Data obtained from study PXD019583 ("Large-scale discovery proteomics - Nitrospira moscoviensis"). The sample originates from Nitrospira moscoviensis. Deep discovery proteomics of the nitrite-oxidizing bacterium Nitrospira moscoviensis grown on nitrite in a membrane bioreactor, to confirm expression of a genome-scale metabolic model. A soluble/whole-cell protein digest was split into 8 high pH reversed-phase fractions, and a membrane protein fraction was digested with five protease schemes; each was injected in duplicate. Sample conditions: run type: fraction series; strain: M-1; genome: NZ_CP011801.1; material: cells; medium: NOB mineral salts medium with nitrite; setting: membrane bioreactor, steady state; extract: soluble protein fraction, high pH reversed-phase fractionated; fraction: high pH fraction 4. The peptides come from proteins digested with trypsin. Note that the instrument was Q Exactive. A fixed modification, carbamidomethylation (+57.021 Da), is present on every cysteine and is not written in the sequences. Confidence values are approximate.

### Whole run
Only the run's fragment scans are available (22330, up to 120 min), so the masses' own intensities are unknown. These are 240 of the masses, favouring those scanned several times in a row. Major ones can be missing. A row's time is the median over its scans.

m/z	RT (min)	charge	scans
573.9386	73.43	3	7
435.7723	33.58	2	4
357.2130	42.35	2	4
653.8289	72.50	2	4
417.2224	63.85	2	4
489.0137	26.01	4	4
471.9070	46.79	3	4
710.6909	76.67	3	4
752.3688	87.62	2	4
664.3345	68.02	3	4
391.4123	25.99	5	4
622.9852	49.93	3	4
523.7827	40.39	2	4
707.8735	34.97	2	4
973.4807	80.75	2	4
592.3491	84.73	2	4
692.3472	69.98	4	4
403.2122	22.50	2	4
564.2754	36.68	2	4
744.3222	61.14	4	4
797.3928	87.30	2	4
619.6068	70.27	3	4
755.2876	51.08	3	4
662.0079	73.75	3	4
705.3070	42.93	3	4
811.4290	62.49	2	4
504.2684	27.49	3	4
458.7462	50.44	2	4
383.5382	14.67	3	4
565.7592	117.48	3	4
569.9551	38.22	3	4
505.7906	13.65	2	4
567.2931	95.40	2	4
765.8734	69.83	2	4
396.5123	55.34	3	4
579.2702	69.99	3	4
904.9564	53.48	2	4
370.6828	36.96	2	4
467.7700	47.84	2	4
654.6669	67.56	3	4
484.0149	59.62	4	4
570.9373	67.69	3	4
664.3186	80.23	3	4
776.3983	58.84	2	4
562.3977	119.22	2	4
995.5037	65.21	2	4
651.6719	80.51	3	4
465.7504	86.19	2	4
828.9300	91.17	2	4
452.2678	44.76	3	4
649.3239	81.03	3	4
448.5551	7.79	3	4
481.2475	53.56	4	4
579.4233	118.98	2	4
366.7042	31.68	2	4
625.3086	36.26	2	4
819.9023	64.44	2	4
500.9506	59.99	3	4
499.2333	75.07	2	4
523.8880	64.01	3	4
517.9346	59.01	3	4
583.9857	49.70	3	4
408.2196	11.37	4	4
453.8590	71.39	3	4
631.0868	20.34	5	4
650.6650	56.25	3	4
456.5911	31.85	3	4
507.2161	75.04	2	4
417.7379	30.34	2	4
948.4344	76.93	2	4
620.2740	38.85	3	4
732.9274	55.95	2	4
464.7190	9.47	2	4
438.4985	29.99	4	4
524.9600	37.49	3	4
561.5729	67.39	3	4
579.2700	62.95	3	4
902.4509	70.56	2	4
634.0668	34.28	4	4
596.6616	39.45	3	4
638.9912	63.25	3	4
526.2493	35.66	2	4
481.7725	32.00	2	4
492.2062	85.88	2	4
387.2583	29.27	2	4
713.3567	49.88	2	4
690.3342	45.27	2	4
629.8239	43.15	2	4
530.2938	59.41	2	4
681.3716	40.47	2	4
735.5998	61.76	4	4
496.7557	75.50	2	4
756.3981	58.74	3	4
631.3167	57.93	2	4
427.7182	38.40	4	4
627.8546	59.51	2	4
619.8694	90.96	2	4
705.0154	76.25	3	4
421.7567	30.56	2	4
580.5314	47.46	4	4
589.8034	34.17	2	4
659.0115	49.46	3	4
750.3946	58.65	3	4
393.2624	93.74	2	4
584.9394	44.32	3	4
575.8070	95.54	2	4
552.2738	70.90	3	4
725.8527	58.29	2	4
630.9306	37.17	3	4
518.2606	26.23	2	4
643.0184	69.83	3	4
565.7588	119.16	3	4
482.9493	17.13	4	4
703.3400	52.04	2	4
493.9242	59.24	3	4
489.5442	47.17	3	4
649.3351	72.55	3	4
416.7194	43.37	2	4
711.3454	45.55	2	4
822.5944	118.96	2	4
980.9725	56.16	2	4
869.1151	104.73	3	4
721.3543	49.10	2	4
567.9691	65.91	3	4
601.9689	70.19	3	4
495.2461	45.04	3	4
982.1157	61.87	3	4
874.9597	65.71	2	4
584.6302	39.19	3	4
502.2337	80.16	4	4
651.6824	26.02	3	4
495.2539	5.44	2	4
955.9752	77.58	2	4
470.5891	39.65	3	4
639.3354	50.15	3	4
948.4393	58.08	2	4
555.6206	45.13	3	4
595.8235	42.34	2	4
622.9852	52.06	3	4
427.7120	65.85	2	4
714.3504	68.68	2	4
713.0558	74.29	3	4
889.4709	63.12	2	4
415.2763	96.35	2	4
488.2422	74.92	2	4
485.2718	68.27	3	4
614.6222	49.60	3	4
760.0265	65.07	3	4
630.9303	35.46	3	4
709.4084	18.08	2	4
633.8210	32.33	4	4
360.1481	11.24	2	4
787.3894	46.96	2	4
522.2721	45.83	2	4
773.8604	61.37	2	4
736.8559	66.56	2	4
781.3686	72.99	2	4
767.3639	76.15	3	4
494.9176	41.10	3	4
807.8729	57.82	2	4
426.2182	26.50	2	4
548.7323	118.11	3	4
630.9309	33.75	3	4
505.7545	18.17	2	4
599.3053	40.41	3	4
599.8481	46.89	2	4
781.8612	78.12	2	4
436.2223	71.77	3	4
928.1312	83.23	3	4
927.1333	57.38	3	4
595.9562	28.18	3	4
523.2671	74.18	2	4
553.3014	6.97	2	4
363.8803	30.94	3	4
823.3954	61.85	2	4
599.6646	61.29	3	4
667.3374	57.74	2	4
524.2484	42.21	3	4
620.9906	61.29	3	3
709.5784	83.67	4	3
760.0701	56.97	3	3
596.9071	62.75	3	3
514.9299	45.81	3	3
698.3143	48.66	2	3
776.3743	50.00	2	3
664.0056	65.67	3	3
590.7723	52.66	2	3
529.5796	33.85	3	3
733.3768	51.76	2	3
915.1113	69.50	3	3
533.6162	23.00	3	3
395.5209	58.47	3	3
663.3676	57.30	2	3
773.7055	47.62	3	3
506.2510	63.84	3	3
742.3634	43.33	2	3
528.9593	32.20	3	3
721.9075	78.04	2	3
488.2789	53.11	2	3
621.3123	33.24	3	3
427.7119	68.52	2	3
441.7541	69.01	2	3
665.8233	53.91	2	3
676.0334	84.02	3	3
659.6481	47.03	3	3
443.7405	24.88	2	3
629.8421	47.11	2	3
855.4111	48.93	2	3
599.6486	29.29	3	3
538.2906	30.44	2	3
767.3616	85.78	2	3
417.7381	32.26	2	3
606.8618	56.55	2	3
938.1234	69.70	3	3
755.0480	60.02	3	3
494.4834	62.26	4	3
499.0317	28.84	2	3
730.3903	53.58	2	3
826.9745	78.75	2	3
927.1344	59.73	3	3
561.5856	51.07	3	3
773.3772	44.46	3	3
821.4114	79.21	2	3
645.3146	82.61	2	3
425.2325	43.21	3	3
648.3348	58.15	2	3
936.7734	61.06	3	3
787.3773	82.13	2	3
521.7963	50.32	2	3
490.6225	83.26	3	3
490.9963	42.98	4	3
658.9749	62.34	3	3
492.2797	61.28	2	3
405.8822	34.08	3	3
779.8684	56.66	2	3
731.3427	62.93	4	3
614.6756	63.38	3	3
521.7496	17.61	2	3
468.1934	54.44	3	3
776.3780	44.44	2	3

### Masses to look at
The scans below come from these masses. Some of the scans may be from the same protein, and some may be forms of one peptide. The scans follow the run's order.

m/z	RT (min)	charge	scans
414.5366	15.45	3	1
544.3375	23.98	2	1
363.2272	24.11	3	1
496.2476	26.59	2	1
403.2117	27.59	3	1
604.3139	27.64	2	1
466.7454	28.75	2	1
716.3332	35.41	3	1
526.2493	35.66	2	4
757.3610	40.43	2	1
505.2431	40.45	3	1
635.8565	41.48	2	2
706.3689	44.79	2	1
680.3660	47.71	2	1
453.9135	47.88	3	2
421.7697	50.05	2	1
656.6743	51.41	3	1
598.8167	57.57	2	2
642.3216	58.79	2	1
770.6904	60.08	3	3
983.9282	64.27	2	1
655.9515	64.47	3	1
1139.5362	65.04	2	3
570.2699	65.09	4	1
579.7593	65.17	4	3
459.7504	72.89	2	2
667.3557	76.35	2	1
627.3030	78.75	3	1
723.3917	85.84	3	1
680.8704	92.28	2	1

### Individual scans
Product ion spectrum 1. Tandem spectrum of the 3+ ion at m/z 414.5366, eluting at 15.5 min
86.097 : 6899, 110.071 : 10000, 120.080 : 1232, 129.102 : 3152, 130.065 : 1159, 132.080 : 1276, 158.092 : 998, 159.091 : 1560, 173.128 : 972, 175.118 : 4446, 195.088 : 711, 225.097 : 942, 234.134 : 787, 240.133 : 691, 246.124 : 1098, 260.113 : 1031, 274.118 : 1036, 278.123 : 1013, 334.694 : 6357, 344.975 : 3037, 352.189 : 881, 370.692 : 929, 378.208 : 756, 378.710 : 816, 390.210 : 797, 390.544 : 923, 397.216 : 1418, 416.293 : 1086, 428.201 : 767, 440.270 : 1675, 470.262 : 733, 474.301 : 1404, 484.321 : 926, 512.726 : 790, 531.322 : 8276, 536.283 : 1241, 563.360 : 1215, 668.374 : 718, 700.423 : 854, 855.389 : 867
Likeliest peptide: LSWDGQDHRK
Est. probability: 90%
Source protein: Uncharacterized protein (NITMOv2_0482, A0A0K2G7J4)
Fragment assignments: 86.10 = imm(L/I), 110.07 = imm(H), 129.10 = y1-H2O, 159.09 = imm(W), 173.13 = a2, 370.69 = y6²⁺, 428.20 = y7²⁺, 440.27 = y3, 512.73 = y8-NH3²⁺

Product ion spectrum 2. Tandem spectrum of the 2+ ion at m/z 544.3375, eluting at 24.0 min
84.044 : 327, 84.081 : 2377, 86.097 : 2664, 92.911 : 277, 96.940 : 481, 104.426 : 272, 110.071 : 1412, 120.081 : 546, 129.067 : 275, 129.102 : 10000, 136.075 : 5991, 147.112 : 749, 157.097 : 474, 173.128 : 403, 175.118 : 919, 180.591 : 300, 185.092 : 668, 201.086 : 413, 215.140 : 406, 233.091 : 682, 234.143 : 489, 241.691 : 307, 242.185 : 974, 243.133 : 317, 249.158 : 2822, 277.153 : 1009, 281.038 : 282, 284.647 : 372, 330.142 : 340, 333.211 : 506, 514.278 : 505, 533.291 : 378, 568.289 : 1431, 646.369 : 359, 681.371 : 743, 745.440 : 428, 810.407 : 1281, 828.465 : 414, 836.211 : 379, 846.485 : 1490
Likeliest peptide: IKTVIAEVSK
Est. probability: 99%
Source protein: Large ribosomal subunit protein uL29 (rpmC, A0A0K2GAK8)
Fragment assignments: 84.04 = imm(E-H2O), 84.08 = imm(K-NH3), 86.10 = imm(L/I), 129.10 = y1-H2O, 147.11 = y1, 234.14 = y2, 242.19 = b2, 333.21 = y3, 533.29 = y5, 646.37 = y6, 745.44 = y7, 846.49 = y8

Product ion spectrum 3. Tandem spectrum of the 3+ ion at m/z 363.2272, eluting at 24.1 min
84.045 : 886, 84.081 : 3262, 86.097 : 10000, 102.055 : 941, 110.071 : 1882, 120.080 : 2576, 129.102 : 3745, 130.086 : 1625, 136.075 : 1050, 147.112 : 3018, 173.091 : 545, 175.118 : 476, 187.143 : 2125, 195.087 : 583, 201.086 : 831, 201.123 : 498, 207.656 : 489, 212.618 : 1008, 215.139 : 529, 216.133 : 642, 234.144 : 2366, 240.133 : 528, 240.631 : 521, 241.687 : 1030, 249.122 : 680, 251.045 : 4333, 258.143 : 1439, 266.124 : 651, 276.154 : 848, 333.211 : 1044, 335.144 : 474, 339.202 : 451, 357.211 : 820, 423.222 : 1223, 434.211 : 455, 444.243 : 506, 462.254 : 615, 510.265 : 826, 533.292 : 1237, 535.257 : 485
The same neutral mass as scan 2, at another charge and at about the same time. Recurring here: that scan's y1, y2, y3 and y5.
Likeliest peptide: IKTVIAEVSK
Est. probability: 99%
Source protein: Large ribosomal subunit protein uL29 (rpmC, A0A0K2GAK8)
Fragment assignments: 84.05 = imm(E-H2O), 84.08 = imm(K-NH3), 86.10 = imm(L/I), 102.06 = imm(E), 129.10 = y1-H2O, 130.09 = y1-NH3, 147.11 = y1, 216.13 = y2-H2O, 234.14 = y2, 258.14 = y5-H2O²⁺, 333.21 = y3, 444.24 = y4-H2O, 462.25 = y4, 533.29 = y5

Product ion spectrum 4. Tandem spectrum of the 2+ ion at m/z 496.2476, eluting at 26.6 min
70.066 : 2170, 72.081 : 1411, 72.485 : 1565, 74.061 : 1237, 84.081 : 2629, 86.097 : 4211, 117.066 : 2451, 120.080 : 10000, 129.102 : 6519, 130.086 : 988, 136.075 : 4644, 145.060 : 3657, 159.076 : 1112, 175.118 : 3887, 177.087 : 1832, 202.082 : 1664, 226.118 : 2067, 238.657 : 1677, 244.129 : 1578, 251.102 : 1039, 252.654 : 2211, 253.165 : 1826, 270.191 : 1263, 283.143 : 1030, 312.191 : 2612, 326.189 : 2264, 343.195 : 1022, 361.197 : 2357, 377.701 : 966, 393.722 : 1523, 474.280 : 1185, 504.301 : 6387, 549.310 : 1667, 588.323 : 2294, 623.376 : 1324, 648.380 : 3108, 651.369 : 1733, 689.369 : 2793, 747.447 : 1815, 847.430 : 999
Likeliest peptide: SGGTTNIWR
Est. probability: 99%
Source protein: Putative Nitrite oxidoreductase, membrane subunit (NITMOv2_3624, A0A0K2GGE5)
Fragment assignments: 74.06 = imm(T), 86.10 = imm(L/I), 117.07 = a2, 145.06 = b2, 175.12 = y1, 202.08 = b3, 361.20 = y2, 474.28 = y3, 588.32 = y4, 689.37 = y5

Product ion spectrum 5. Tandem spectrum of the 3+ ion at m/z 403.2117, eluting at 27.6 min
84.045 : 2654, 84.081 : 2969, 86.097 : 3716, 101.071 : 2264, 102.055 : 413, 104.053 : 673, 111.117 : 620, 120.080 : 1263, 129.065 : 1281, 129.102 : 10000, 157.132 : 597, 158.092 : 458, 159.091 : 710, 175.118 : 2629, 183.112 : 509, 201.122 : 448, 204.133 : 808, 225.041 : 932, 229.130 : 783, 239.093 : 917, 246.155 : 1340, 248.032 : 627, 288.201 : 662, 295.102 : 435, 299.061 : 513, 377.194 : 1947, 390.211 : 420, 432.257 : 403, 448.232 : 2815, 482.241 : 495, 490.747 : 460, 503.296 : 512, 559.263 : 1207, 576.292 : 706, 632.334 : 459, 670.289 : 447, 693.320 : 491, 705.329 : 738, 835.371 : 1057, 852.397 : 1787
Likeliest peptide: AGVKFEQAMAR
Est. probability: 99%
Source protein: Exodeoxyribonuclease 7 small subunit (xseB, A0A0K2GIV3)
Fragment assignments: 84.05 = imm(E-H2O), 84.08 = imm(K-NH3), 101.07 = a2, 102.06 = imm(E), 104.05 = imm(M), 120.08 = imm(F), 129.07 = b2, 158.09 = y1-NH3, 175.12 = y1, 229.13 = y2-NH3, 246.16 = y2, 377.19 = y3, 432.26 = internal GVKF, 448.23 = y4, 482.24 = y8-NH3²⁺, 490.75 = y8²⁺, 503.30 = b5, 559.26 = y5-NH3, 576.29 = y5, 632.33 = b6, 705.33 = y6, 835.37 = y7-NH3, 852.40 = y7

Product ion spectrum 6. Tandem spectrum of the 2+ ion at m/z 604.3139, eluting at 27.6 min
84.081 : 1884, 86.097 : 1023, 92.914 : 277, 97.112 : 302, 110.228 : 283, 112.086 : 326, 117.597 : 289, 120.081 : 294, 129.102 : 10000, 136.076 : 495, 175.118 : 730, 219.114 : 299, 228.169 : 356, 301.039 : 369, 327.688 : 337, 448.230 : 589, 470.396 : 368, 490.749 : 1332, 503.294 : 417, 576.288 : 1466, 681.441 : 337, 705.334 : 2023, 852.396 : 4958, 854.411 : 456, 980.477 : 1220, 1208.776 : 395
The same neutral mass as scan 5, in a different charge state and at about the same time. Shared peaks include that scan's b5, y1, y4, y5, y6, y7 and y8²⁺.
Likeliest peptide: AGVKFEQAMAR
Est. probability: 99%
Source protein: Exodeoxyribonuclease 7 small subunit (xseB, A0A0K2GIV3)
Fragment assignments: 84.08 = imm(K-NH3), 112.09 = imm(R-NH3), 120.08 = imm(F), 175.12 = y1, 448.23 = y4, 490.75 = y8²⁺, 503.29 = b5, 576.29 = y5, 705.33 = y6, 852.40 = y7

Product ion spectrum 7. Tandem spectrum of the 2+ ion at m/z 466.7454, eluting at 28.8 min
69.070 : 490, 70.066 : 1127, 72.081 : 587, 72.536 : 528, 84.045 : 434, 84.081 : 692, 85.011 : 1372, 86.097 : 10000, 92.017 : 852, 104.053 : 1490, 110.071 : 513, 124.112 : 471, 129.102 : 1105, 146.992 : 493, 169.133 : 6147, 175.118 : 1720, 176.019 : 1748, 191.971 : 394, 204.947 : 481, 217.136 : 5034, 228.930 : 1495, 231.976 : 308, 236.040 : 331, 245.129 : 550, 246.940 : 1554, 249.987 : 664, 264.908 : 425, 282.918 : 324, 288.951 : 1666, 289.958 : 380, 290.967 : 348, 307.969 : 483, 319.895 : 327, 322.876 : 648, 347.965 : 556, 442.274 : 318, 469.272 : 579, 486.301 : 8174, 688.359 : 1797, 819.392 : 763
Likeliest peptide: IMSDPTLR
Est. probability: 95%
Source protein: Putative Nitrite oxidoreductase, membrane subunit (NITMOv2_3624, A0A0K2GGE5)
Fragment assignments: 70.07 = imm(P), 86.10 = imm(L/I), 104.05 = imm(M), 175.12 = y1, 217.14 = a2, 245.13 = b2, 469.27 = y4-NH3, 486.30 = y4, 688.36 = y6, 819.39 = y7

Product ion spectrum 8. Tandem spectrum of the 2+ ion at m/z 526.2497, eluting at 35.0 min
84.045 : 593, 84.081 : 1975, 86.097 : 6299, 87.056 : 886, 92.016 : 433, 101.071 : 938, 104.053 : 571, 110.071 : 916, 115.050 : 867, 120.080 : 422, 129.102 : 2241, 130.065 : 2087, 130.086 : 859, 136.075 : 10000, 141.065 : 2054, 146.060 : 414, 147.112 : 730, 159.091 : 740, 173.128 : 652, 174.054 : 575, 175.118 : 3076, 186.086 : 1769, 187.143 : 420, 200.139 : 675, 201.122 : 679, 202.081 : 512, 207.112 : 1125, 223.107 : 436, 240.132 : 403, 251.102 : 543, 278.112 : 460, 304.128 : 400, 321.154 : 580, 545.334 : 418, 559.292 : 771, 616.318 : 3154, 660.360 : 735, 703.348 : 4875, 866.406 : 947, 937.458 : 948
Likeliest peptide: GGAYSGPTWR
Est. probability: 99%
Source protein: Putative Nitrite oxidoreductase, membrane subunit (NITMOv2_3624, A0A0K2GGE5)
Fragment assignments: 87.06 = a2, 115.05 = b2, 136.08 = imm(Y), 159.09 = imm(W), 175.12 = y1, 186.09 = b3, 223.11 = internal YS-CO, 251.10 = internal YS, 559.29 = y4, 616.32 = y5, 703.35 = y6, 866.41 = y7, 937.46 = y8

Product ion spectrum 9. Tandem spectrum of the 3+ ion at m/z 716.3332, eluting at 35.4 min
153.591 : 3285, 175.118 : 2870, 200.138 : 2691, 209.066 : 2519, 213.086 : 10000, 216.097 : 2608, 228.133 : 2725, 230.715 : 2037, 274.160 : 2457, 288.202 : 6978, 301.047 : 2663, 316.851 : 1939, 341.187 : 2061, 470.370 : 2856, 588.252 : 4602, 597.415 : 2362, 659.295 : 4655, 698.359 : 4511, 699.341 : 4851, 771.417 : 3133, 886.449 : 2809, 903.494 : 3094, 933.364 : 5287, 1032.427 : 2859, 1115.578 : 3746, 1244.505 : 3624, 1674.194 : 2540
Likeliest peptide: KLFIGETNPDVNCASCHGK
Est. probability: 90%
Source protein: Putative Cytochrome c (NITMOv2_0731, A0A0K2G980)
Fragment assignments: 341.19 = y3, 588.25 = y5, 659.30 = y6, 903.49 = b8, 933.36 = y8, 1032.43 = y9, 1115.58 = b10, 1244.51 = y11

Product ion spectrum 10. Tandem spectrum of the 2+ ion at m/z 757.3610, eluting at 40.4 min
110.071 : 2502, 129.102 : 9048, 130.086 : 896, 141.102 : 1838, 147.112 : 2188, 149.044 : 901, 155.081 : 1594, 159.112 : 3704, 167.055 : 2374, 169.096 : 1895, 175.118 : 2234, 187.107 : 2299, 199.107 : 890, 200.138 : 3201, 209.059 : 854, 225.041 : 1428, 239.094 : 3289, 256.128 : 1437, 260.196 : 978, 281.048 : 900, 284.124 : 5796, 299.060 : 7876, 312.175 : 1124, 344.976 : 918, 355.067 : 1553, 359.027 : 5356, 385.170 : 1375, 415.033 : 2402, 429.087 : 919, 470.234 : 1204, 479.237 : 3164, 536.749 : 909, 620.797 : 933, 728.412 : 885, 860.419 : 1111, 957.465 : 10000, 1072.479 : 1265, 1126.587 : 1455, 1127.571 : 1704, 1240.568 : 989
Likeliest peptide: ATTPADPGCLAFHR
Est. probability: 90%
Source protein: Putative Phosphotransferase (NITMOv2_3741, A0A0K2GHM3)
Fragment assignments: 110.07 = imm(H), 155.08 = b2-H2O, 175.12 = y1, 256.13 = b3-H2O, 284.12 = internal PAD, 312.18 = y2, 385.17 = internal TPAD, 479.24 = y8²⁺, 536.75 = y9²⁺, 620.80 = y11²⁺, 860.42 = y7, 957.47 = y8, 1072.48 = y9, 1240.57 = y11

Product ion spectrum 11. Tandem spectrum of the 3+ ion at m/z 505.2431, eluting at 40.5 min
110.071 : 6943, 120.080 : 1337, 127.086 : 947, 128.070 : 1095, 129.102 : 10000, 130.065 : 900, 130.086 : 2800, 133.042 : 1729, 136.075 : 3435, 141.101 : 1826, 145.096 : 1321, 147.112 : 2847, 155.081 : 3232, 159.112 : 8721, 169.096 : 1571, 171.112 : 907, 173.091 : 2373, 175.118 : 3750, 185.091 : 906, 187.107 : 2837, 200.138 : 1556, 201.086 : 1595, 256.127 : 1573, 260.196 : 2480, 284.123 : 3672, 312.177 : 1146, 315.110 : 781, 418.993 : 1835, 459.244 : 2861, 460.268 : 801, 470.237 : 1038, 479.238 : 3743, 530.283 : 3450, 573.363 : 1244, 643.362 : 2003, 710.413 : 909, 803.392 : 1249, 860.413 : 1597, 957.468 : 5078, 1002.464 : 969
The same neutral mass as scan 10, in a different charge state and at about the same time. Recurring here: that scan's y1, y2, y7, y8 and y8²⁺.
Likeliest peptide: ATTPADPGCLAFHR
Est. probability: 99%
Source protein: Putative Phosphotransferase (NITMOv2_3741, A0A0K2GHM3)
Fragment assignments: 110.07 = imm(H), 120.08 = imm(F), 133.04 = imm(C(cam)), 141.10 = internal PA-CO, 145.10 = a2, 155.08 = b2-H2O, 169.10 = internal PA, 173.09 = b2, 175.12 = y1, 256.13 = b3-H2O, 284.12 = internal PAD, 312.18 = y2, 315.11 = internal PGC, 459.24 = y3, 479.24 = y8²⁺, 530.28 = y4, 643.36 = y5, 803.39 = y6, 860.41 = y7, 957.47 = y8

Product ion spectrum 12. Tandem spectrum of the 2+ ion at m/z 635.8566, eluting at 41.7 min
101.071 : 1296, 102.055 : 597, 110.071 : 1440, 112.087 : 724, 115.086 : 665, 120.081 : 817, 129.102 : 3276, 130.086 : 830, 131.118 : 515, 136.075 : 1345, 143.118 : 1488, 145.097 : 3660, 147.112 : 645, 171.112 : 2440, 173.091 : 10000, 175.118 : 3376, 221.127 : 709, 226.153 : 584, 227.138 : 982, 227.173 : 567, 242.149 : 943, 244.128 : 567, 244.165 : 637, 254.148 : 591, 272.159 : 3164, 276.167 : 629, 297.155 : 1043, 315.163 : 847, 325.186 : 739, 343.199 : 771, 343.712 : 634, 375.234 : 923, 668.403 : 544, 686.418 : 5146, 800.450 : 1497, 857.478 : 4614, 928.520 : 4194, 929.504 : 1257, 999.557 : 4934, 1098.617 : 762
Likeliest peptide: TAVAAGNPTLSLR
Est. probability: 99%
Source protein: Uncharacterized protein (NITMOv2_0482, A0A0K2G7J4)
Fragment assignments: 112.09 = imm(R-NH3), 143.12 = internal AV-CO, 145.10 = a2, 171.11 = internal AV, 173.09 = b2, 175.12 = y1, 242.15 = internal AVA, 244.17 = a3, 254.15 = b3-H2O, 272.16 = b3, 325.19 = b4-H2O, 343.20 = b4, 343.71 = y6²⁺, 375.23 = y3, 668.40 = y6-H2O, 686.42 = y6, 800.45 = y7, 857.48 = y8, 928.52 = y9, 999.56 = y10, 1098.62 = y11

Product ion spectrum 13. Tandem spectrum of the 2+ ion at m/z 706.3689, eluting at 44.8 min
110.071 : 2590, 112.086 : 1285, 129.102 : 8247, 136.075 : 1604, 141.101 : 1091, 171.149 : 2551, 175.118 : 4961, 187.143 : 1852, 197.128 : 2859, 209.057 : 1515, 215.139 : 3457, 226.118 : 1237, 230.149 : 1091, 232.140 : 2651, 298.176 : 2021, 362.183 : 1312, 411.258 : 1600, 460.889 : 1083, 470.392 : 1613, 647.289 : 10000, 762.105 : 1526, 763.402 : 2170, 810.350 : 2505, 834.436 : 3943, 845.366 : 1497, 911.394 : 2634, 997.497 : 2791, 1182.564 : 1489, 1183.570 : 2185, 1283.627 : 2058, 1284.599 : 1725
Likeliest peptide: KTNAYAAFLQER
Est. probability: 99%
Source protein: Iron(III) dicitrate transport protein FecA (fecA, A0A0K2G9R9)
Fragment assignments: 112.09 = imm(R-NH3), 136.08 = imm(Y), 175.12 = y1, 230.15 = b2, 763.40 = y6, 834.44 = y7, 997.50 = y8, 1182.56 = y10, 1283.63 = y11

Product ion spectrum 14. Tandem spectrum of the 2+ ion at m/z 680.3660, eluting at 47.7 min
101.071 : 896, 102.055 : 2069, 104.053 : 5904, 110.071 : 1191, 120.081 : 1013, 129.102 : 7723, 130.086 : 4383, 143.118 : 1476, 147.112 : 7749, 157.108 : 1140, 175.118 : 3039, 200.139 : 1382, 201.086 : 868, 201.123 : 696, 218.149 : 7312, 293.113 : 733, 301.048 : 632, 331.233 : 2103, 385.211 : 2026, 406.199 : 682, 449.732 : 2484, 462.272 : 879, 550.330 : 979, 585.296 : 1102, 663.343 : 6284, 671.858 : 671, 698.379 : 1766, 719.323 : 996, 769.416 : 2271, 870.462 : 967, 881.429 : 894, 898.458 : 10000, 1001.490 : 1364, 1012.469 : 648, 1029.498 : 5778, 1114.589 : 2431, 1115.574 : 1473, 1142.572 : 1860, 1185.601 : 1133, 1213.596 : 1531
Likeliest peptide: RPTTELAEMLAK
Est. probability: 99%
Source protein: Heme-binding protein (NITMOv2_0998, A0A0K2G927)
Fragment assignments: 102.06 = imm(E), 104.05 = imm(M), 129.10 = y1-H2O, 130.09 = y1-NH3, 147.11 = y1, 200.14 = y2-H2O, 201.09 = internal AE, 201.12 = y2-NH3, 218.15 = y2, 331.23 = y3, 385.21 = b7²⁺, 449.73 = b8²⁺, 462.27 = y4, 585.30 = b5, 671.86 = p-NH3²⁺, 698.38 = b6, 769.42 = b7, 870.46 = a8, 881.43 = b8-NH3, 898.46 = b8, 1012.47 = b9-NH3, 1029.50 = b9, 1114.59 = a10, 1142.57 = b10

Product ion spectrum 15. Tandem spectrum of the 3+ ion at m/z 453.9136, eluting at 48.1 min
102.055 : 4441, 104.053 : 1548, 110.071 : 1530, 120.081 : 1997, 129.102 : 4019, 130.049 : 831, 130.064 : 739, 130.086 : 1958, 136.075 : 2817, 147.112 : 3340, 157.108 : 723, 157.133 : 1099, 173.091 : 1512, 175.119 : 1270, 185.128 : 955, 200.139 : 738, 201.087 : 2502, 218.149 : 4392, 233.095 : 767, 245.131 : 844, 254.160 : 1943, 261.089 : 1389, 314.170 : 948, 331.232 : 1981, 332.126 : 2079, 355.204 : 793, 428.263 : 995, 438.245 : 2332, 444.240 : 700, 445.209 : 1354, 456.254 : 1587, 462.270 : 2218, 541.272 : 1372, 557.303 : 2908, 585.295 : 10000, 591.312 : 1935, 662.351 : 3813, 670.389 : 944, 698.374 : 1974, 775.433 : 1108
The same neutral mass as scan 14, in a different charge state and at about the same time. Recurring here: scan 14's b5, b6, y1, y2, y3 and y4.
Likeliest peptide: RPTTELAEMLAK
Est. probability: 99%
Source protein: Heme-binding protein (NITMOv2_0998, A0A0K2G927)
Fragment assignments: 102.06 = imm(E), 104.05 = imm(M), 129.10 = y1-H2O, 130.09 = y1-NH3, 147.11 = y1, 157.13 = internal LA-CO, 173.09 = internal AE-CO, 185.13 = internal LA, 200.14 = y2-H2O, 201.09 = internal AE, 218.15 = y2, 233.10 = internal EM-CO, 245.13 = internal ML, 254.16 = b2, 261.09 = internal EM, 314.17 = internal ELA, 331.23 = y3, 332.13 = internal AEM, 355.20 = b3, 438.25 = b4-H2O, 445.21 = internal LAEM, 456.25 = b4, 462.27 = y4, 557.30 = a5, 585.30 = b5, 591.31 = y5, 662.35 = y6, 670.39 = a6, 698.37 = b6, 775.43 = y7

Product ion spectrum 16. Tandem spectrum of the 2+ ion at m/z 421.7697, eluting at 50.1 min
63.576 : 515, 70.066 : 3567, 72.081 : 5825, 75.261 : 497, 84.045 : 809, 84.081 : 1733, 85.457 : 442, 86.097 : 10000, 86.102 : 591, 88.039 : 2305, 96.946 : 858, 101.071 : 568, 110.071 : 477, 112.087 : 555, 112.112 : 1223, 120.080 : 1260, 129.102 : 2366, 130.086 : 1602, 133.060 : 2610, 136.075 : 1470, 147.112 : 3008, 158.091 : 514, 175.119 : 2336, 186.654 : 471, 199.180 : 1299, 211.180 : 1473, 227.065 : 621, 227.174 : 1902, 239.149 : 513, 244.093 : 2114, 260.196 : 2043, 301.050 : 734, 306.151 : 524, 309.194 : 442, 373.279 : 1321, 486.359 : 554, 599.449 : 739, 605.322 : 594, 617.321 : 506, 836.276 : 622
Likeliest peptide: DQLILLK
Est. probability: 99%
Source protein: Putative Peptidylprolyl isomerase (NITMOv2_4629, A0A0K2GJ80)
Fragment assignments: 84.05 = imm(Q-NH3), 84.08 = imm(K-NH3), 86.10 = imm(L/I), 88.04 = a1, 101.07 = imm(Q), 129.10 = y1-H2O, 130.09 = y1-NH3, 147.11 = y1, 227.07 = b2-NH3, 244.09 = b2, 260.20 = y2, 373.28 = y3, 486.36 = y4, 599.45 = y5

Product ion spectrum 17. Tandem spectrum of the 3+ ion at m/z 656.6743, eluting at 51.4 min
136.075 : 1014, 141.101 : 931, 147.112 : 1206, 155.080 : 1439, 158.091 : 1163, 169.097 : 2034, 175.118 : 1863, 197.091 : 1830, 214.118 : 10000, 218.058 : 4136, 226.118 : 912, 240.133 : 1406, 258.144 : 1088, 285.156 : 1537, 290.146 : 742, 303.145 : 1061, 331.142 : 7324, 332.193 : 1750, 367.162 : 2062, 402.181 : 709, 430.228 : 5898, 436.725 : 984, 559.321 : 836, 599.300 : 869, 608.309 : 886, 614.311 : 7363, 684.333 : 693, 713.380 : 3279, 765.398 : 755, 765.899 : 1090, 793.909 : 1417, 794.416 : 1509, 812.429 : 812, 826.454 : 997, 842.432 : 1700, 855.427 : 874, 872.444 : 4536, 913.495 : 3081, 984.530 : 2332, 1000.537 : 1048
Likeliest peptide: VNAPGPN(+0.98)GFLKPTDNIGQK
Est. probability: 90%
Source protein: DUF4331 domain-containing protein (NITMOv2_0564, A0A0K2G7U3)
Fragment assignments: 147.11 = y1, 197.09 = b2-NH3, 214.12 = b2, 226.12 = internal APG, 258.14 = y2-NH3, 285.16 = b3, 332.19 = y3, 367.16 = internal PGPN(+0.98), 436.73 = y8²⁺, 559.32 = y5, 765.40 = y14²⁺, 765.90 = y14²⁺+i, 793.91 = y15²⁺, 794.42 = y15²⁺+i, 842.43 = y16²⁺, 855.43 = y8-NH3, 872.44 = y8, 1000.54 = y9

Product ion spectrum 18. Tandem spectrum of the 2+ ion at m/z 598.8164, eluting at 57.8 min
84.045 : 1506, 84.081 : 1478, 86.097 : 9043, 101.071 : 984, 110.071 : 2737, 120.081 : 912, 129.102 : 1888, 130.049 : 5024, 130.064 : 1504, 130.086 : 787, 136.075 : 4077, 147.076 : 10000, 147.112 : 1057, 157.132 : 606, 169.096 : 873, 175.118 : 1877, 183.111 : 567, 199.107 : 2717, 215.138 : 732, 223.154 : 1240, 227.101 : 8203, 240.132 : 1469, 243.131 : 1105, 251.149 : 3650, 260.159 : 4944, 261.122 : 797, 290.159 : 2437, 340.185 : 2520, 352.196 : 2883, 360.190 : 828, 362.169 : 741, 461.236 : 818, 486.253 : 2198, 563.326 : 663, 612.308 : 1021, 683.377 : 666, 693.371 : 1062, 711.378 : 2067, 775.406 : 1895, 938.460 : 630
Likeliest peptide: HLTPYVPELQ
Est. probability: 99%
Source protein: Putative Phosphotransferase (NITMOv2_3741, A0A0K2GHM3)
Fragment assignments: 84.05 = imm(E-H2O), 86.10 = imm(L/I), 101.07 = imm(Q), 110.07 = imm(H), 130.05 = y1-NH3, 136.08 = imm(Y), 147.08 = y1, 199.11 = internal TP, 215.14 = internal LT, 223.15 = a2, 227.10 = internal PE, 243.13 = y2-NH3, 251.15 = b2, 260.16 = y2, 261.12 = internal PY, 340.19 = internal PEL, 352.20 = b3, 360.19 = internal PYV, 362.17 = internal TPY, 461.24 = internal TPYV, 486.25 = y4, 612.31 = b5, 693.37 = b6-H2O, 711.38 = b6

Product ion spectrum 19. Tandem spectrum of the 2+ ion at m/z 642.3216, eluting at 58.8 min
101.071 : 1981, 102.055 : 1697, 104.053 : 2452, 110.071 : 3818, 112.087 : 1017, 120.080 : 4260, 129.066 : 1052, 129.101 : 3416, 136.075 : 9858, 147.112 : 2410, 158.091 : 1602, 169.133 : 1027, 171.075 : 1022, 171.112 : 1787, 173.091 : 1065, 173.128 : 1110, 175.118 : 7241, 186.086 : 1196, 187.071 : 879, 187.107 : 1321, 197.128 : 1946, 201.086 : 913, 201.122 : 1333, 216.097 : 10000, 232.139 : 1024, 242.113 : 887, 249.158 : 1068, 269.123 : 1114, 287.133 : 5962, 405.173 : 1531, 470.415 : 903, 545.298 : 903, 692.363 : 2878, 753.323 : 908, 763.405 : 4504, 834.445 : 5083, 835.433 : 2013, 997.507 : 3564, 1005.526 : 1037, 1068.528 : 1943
Compared with scan 13, this peptide measures about 128.09 Da lighter. Recurring here: scan 13's y1, y6, y7 and y8.
Likeliest peptide: TNAYAAFLQER
Est. probability: 99%
Source protein: Iron(III) dicitrate transport protein FecA (fecA, A0A0K2G9R9)
Fragment assignments: 101.07 = imm(Q), 102.06 = imm(E), 112.09 = imm(R-NH3), 120.08 = imm(F), 136.08 = imm(Y), 158.09 = y1-NH3, 175.12 = y1, 186.09 = internal NA, 216.10 = b2, 269.12 = b3-H2O, 287.13 = b3, 545.30 = y4, 692.36 = y5, 763.41 = y6, 834.45 = y7, 997.51 = y8, 1068.53 = y9

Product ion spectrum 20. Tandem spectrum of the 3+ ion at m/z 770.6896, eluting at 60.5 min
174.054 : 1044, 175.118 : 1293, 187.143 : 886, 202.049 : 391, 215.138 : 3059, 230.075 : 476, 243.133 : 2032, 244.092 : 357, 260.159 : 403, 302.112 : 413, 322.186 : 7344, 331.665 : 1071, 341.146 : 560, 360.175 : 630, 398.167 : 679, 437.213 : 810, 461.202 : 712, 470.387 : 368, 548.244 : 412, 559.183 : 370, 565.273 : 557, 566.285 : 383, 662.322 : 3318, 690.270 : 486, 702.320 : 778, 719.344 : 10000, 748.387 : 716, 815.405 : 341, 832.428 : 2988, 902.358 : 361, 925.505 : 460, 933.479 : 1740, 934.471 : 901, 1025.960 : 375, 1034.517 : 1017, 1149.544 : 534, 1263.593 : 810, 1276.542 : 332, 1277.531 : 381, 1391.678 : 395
Likeliest peptide: LEW(+31.99)NDQTKNDTTIGPQDFR
Est. probability: 90%
Source protein: Putative Nitrite oxidoreductase, membrane subunit (NITMOv2_3624, A0A0K2GGE5)
Fragment assignments: 175.12 = y1, 215.14 = a2, 230.08 = internal ND, 243.13 = b2, 244.09 = internal DQ, 322.19 = y2, 331.67 = y5²⁺, 341.15 = internal PQD, 360.18 = y6²⁺, 398.17 = internal GPQD, 437.21 = y3, 461.20 = b3, 548.24 = y4-NH3, 565.27 = y4, 662.32 = y5, 690.27 = b5, 702.32 = y6-NH3, 719.34 = y6, 815.41 = y7-NH3, 832.43 = y7, 933.48 = y8, 1025.96 = y17-NH3²⁺, 1034.52 = y9, 1149.54 = y10, 1263.59 = y11, 1276.54 = b10, 1391.68 = y12

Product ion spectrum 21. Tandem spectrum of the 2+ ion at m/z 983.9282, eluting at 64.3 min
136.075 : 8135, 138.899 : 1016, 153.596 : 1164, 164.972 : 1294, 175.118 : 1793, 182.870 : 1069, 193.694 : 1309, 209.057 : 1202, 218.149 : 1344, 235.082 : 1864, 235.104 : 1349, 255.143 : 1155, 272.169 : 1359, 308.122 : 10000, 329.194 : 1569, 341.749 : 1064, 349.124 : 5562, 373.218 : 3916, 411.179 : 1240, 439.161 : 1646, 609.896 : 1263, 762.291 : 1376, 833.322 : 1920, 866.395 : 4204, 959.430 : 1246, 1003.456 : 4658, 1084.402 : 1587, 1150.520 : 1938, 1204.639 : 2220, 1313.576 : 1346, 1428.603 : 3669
Likeliest peptide: SGYMVDYFHYQSDTPR at M+1
Est. probability: 99%
Source protein: Iron(III) dicitrate transport protein FecA (fecA, A0A0K2G9R9)
Fragment assignments: 136.08 = imm(Y), 175.12 = y1, 255.14 = y2-NH3, 272.17 = y2, 308.12 = b3, 373.22 = y3, 439.16 = b4, 866.40 = y7, 1003.46 = y8, 1150.52 = y9, 1313.58 = y10, 1428.60 = y11

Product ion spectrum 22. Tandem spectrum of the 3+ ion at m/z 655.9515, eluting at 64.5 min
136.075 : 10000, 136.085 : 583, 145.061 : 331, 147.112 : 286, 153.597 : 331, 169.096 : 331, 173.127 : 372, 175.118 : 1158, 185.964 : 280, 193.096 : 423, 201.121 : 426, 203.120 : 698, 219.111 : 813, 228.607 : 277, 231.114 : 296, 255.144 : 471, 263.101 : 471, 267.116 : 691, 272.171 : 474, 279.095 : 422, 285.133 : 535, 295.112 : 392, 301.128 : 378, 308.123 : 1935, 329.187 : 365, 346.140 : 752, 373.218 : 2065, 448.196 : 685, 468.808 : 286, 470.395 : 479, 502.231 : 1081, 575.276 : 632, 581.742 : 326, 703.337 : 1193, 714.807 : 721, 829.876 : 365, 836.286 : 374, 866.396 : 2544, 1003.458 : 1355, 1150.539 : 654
Likeliest peptide: SGYMVDYFHYQSDTPR
Est. probability: 99%
Source protein: Iron(III) dicitrate transport protein FecA (fecA, A0A0K2G9R9)
Fragment assignments: 136.08 = imm(Y), 145.06 = b2, 175.12 = y1, 203.12 = internal MV-CO, 231.11 = internal MV, 255.14 = y2-NH3, 267.12 = internal YM-CO, 272.17 = y2, 279.10 = internal DY, 285.13 = internal FH, 295.11 = internal YM, 301.13 = internal HY, 308.12 = b3, 346.14 = internal MVD, 373.22 = y3, 448.20 = internal YFH, 502.23 = y8²⁺, 575.28 = y5, 703.34 = y6, 714.81 = y11²⁺, 866.40 = y7, 1003.46 = y8

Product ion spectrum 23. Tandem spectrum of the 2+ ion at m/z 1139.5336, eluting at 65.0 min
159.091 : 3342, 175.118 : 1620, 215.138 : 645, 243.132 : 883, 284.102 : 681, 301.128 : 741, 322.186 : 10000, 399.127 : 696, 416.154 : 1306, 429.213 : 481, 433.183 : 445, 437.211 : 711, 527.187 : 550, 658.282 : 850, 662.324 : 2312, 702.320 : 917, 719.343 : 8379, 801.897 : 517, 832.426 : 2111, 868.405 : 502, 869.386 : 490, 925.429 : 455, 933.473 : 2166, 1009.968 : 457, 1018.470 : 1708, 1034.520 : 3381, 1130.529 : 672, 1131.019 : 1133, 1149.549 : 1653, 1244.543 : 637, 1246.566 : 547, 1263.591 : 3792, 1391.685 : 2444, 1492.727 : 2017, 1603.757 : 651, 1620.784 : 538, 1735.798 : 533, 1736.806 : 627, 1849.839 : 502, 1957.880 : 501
Against scan 20, this peptide measures about 31.99 Da lighter. The peaks in common include scan 20's y5, y6, y7, y8, y9, y10, y11 and y12. Moved by the same mass: that scan's b3 to 429.21, b5 to 658.28, b10 to 1244.54.
Likeliest peptide: LEWNDQTKNDTTIGPQDFR
Est. probability: 99%
Source protein: Putative Nitrite oxidoreductase, membrane subunit (NITMOv2_3624, A0A0K2GGE5)
Fragment assignments: 159.09 = imm(W), 175.12 = y1, 215.14 = a2, 243.13 = b2, 301.13 = internal WN, 322.19 = y2, 416.15 = internal WND, 429.21 = b3, 437.21 = y3, 658.28 = b5, 662.32 = y5, 702.32 = y6-NH3, 719.34 = y6, 801.90 = y14-H2O²⁺, 832.43 = y7, 868.41 = y15²⁺, 925.43 = y16²⁺, 933.47 = y8, 1009.97 = y17-NH3²⁺, 1018.47 = y17²⁺, 1034.52 = y9, 1130.53 = p-H2O²⁺, 1131.02 = p-NH3²⁺, 1149.55 = y10, 1244.54 = b10, 1246.57 = y11-NH3, 1263.59 = y11, 1391.69 = y12, 1492.73 = y13, 1603.76 = y14-NH3, 1620.78 = y14, 1735.80 = y15, 1736.81 = y15+i, 1849.84 = y16

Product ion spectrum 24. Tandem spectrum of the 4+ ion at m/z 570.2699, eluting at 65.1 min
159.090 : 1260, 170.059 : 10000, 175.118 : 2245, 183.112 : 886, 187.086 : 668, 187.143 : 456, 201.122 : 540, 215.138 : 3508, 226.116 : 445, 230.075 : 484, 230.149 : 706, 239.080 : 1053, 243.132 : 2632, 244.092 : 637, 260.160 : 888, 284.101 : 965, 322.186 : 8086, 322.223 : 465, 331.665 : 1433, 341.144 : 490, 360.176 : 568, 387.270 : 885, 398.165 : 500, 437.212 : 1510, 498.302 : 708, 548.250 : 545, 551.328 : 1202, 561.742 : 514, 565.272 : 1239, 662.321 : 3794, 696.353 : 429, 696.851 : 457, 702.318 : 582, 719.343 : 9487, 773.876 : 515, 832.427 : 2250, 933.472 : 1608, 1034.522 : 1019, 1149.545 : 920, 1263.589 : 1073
The same neutral mass as scan 23, in a different charge state and at about the same time. The peaks in common include that scan's y3, y5, y6, y7, y8, y9, y10 and y11.
Likeliest peptide: LEWNDQTKNDTTIGPQDFR
Est. probability: 99%
Source protein: Putative Nitrite oxidoreductase, membrane subunit (NITMOv2_3624, A0A0K2GGE5)
Fragment assignments: 159.09 = imm(W), 175.12 = y1, 215.14 = a2, 226.12 = internal PQ, 230.08 = internal ND, 230.15 = internal TK, 243.13 = b2, 244.09 = internal DQ, 322.19 = y2, 331.67 = y5²⁺, 341.14 = internal PQD, 360.18 = y6²⁺, 398.17 = internal GPQD, 437.21 = y3, 565.27 = y4, 662.32 = y5, 696.35 = y12²⁺, 696.85 = y12²⁺+i, 702.32 = y6-NH3, 719.34 = y6, 832.43 = y7, 933.47 = y8, 1034.52 = y9, 1149.55 = y10, 1263.59 = y11

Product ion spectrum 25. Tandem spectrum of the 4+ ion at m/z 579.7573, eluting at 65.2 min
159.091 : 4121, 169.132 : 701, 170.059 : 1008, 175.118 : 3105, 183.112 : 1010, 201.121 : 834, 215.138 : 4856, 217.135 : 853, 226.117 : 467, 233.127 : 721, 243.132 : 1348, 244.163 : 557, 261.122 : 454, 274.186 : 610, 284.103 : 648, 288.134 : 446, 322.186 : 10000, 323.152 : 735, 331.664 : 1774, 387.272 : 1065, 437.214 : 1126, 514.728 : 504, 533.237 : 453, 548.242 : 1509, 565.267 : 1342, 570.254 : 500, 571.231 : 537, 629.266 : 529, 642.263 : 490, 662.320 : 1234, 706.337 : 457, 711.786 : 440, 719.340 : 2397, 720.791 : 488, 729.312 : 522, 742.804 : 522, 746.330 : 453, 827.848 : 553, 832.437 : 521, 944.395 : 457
Relative to scan 23, the neutral mass is about 37.95 Da heavier. The peaks in common include that scan's b2, y1, y2, y3, y5, y6 and y7. Moved by the same mass, divided by the ion's charge: scan 23's y16²⁺ to 944.40.
Likeliest peptide: LEWNDQTKNDTTIGPQDFR with a calcium ion in place of two protons (+37.947 Da) (unlocalised)
Est. probability: 90%
Source protein: Putative Nitrite oxidoreductase, membrane subunit (NITMOv2_3624, A0A0K2GGE5)
Fragment assignments: 159.09 = imm(W), 175.12 = y1, 215.14 = a2, 226.12 = internal PQ, 243.13 = b2, 322.19 = y2, 323.15 = y5-NH3²⁺, 331.66 = y5²⁺, 437.21 = y3, 548.24 = y4-NH3, 565.27 = y4, 642.26 = y11-H2O²⁺, 662.32 = y5, 719.34 = y6, 742.80 = b12²⁺, 827.85 = b14²⁺, 832.44 = y7, 944.40 = y16²⁺

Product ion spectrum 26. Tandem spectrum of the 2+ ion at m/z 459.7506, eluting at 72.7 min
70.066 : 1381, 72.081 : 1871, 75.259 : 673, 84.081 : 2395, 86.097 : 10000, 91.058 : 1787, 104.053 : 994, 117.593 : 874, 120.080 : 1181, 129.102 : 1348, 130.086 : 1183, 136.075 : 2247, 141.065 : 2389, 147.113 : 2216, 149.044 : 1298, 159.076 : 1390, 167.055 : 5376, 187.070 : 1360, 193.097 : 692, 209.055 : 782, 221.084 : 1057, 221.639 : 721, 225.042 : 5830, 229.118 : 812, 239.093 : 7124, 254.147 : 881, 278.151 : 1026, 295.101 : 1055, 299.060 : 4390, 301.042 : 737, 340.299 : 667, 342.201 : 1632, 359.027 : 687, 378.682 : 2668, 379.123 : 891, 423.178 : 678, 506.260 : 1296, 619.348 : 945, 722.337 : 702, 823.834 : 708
Likeliest peptide: ADLLDLMK
Est. probability: 99%
Source protein: Iron(III) dicitrate transport protein FecA (fecA, A0A0K2G9R9)
Fragment assignments: 84.08 = imm(K-NH3), 86.10 = imm(L/I), 104.05 = imm(M), 129.10 = y1-H2O, 130.09 = y1-NH3, 147.11 = y1, 159.08 = a2, 187.07 = b2, 278.15 = y2, 342.20 = internal DLL, 506.26 = y4, 619.35 = y5

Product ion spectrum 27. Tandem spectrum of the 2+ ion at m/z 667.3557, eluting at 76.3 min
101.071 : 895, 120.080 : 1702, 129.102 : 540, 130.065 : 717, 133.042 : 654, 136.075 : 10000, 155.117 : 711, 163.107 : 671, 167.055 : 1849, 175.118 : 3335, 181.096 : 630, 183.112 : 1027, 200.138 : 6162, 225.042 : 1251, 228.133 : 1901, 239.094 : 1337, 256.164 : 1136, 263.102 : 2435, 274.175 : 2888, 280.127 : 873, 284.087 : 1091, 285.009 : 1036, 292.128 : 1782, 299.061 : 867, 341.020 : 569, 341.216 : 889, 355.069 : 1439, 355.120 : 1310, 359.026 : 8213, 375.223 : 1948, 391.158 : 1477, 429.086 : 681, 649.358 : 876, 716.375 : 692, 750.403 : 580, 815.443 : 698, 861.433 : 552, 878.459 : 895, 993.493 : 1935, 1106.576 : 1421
Likeliest peptide: NLLDQTFIVDR
Est. probability: 99%
Source protein: Iron(III) dicitrate transport protein FecA (fecA, A0A0K2G9R9)
Fragment assignments: 101.07 = imm(Q), 120.08 = imm(F), 175.12 = y1, 200.14 = a2, 228.13 = b2, 341.22 = b3, 649.36 = y5, 750.40 = y6, 861.43 = y7-NH3, 878.46 = y7, 993.49 = y8, 1106.58 = y9

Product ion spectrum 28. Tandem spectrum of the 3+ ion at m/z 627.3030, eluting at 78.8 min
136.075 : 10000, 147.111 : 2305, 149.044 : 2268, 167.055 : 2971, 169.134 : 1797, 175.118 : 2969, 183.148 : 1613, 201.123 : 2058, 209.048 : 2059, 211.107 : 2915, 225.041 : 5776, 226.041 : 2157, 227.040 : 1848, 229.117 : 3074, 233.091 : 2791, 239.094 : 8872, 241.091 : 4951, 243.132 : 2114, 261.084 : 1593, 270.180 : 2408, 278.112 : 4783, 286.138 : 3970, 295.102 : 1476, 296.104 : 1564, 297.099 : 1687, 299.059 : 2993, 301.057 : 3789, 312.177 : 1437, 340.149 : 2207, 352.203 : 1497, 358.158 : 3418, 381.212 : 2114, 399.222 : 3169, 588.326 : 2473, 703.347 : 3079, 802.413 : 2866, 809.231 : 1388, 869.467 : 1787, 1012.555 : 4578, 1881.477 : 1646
Likeliest peptide: YNFADEQPLVDYLHR
Est. probability: 99%
Source protein: Glycosyl transferase family 28 C-terminal domain-containing protein (NITMOv2_2449, A0A0K2GE32)
Fragment assignments: 136.08 = imm(Y), 175.12 = y1, 261.08 = b2-NH3, 278.11 = b2, 312.18 = y2, 588.33 = y4, 703.35 = y5, 802.41 = y6, 1012.56 = y8

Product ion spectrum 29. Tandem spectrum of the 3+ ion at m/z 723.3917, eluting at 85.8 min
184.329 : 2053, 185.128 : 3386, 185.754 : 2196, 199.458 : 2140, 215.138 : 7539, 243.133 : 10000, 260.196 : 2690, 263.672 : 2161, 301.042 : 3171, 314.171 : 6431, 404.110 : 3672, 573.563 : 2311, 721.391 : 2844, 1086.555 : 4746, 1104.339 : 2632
Likeliest peptide: LEAIVGELEKGDLPLDESLK
Est. probability: 60%
Source protein: Exodeoxyribonuclease 7 small subunit (xseB, A0A0K2GIV3), if the peptide is right
Fragment assignments: 185.13 = internal AI, 215.14 = a2, 243.13 = b2, 260.20 = y2, 314.17 = b3, 1086.56 = y10

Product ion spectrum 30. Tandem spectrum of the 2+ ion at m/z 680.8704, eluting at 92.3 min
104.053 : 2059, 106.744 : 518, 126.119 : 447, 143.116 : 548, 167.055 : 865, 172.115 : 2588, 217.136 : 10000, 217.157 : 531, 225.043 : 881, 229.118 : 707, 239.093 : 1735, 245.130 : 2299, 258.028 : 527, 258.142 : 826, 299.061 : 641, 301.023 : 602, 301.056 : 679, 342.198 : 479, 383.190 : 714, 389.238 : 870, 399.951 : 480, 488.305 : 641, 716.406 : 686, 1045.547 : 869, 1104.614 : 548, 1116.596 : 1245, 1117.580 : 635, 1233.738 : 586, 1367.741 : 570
Likeliest peptide: MIADTIVEVLEK
Est. probability: 90%
Source protein: Glycosyl transferase family 1 domain-containing protein (NITMOv2_3507, A0A0K2GGE1)
Fragment assignments: 104.05 = imm(M), 217.14 = a2, 229.12 = internal VE, 245.13 = b2, 258.14 = y2-H2O, 342.20 = internal IVE, 389.24 = y3, 488.31 = y4, 716.41 = y6, 1116.60 = y10

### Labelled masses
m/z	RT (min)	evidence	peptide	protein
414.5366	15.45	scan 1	LSWDGQDHRK	Uncharacterized protein (A0A0K2G7J4)
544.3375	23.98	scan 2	IKTVIAEVSK	rpmC
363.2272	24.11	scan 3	IKTVIAEVSK	rpmC
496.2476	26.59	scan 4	SGGTTNIWR	Putative Nitrite oxidoreductase, membrane subunit (A0A0K2GGE5)
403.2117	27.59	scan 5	AGVKFEQAMAR	xseB
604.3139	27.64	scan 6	AGVKFEQAMAR	xseB
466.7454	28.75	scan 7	IMSDPTLR	Putative Nitrite oxidoreductase, membrane subunit (A0A0K2GGE5)
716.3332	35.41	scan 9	KLFIGETNPDVNCASCHGK	Putative Cytochrome c (A0A0K2G980)
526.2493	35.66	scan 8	GGAYSGPTWR	Putative Nitrite oxidoreductase, membrane subunit (A0A0K2GGE5)
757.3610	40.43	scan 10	ATTPADPGCLAFHR	Putative Phosphotransferase (A0A0K2GHM3)
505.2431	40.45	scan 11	ATTPADPGCLAFHR	Putative Phosphotransferase (A0A0K2GHM3)
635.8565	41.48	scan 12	TAVAAGNPTLSLR	Uncharacterized protein (A0A0K2G7J4)
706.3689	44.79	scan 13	KTNAYAAFLQER	fecA
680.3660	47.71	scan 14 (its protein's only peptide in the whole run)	RPTTELAEMLAK	Heme-binding protein (A0A0K2G927) (rests on one peptide)
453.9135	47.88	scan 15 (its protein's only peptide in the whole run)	RPTTELAEMLAK	Heme-binding protein (A0A0K2G927) (rests on one peptide)
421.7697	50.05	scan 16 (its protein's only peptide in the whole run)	DQLILLK	Putative Peptidylprolyl isomerase (A0A0K2GJ80) (rests on one peptide)
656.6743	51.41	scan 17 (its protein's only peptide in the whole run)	VNAPGPN(+0.98)GFLKPTDNIGQK	DUF4331 domain-containing protein (A0A0K2G7U3) (rests on one peptide)
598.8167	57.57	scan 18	HLTPYVPELQ	Putative Phosphotransferase (A0A0K2GHM3)
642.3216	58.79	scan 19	TNAYAAFLQER	fecA
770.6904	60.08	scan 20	LEW(+31.99)NDQTKNDTTIGPQDFR	Putative Nitrite oxidoreductase, membrane subunit (A0A0K2GGE5)
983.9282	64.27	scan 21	SGYMVDYFHYQSDTPR at M+1	fecA
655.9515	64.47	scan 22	SGYMVDYFHYQSDTPR	fecA
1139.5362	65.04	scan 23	LEWNDQTKNDTTIGPQDFR	Putative Nitrite oxidoreductase, membrane subunit (A0A0K2GGE5)
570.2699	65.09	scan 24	LEWNDQTKNDTTIGPQDFR	Putative Nitrite oxidoreductase, membrane subunit (A0A0K2GGE5)
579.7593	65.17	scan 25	LEWNDQTKNDTTIGPQDFR with a calcium ion in place of two protons (+37.947 Da); the site is not settled	Putative Nitrite oxidoreductase, membrane subunit (A0A0K2GGE5)
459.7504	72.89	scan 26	ADLLDLMK	fecA
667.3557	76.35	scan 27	NLLDQTFIVDR	fecA
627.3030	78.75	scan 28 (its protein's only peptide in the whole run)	YNFADEQPLVDYLHR	Glycosyl transferase family 28 C-terminal domain-containing protein (A0A0K2GE32) (rests on one peptide)
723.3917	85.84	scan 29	LEAIVGELEKGDLPLDESLK (uncertain)	xseB, if the peptide is right
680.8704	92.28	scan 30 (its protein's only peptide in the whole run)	MIADTIVEVLEK	Glycosyl transferase family 1 domain-containing protein (A0A0K2GGE1) (rests on one peptide)

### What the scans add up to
- Scans 1 and 12: 2 peptides of Uncharacterized protein (NITMOv2_0482, A0A0K2G7J4). These scans cover residues 104-126 of its 166 residues.
- Scans 4, 7, 8, 20, 23, 24 and 25: 4 peptides of Putative Nitrite oxidoreductase, membrane subunit (NITMOv2_3624, A0A0K2GGE5). These scans cover residues 102-120, 143-151, 212-219 and 256-265 of its 316 residues.
- Scans 10, 11 and 18: 2 peptides of Putative Phosphotransferase (NITMOv2_3741, A0A0K2GHM3). These scans cover residues 160-173 and 358-367 of its 367 residues.
- Scans 13, 19, 21, 22, 26 and 27: 5 peptides of Iron(III) dicitrate transport protein FecA (fecA, A0A0K2G9R9). These scans cover residues 261-276, 482-493, 643-650 and 780-790 of its 810 residues.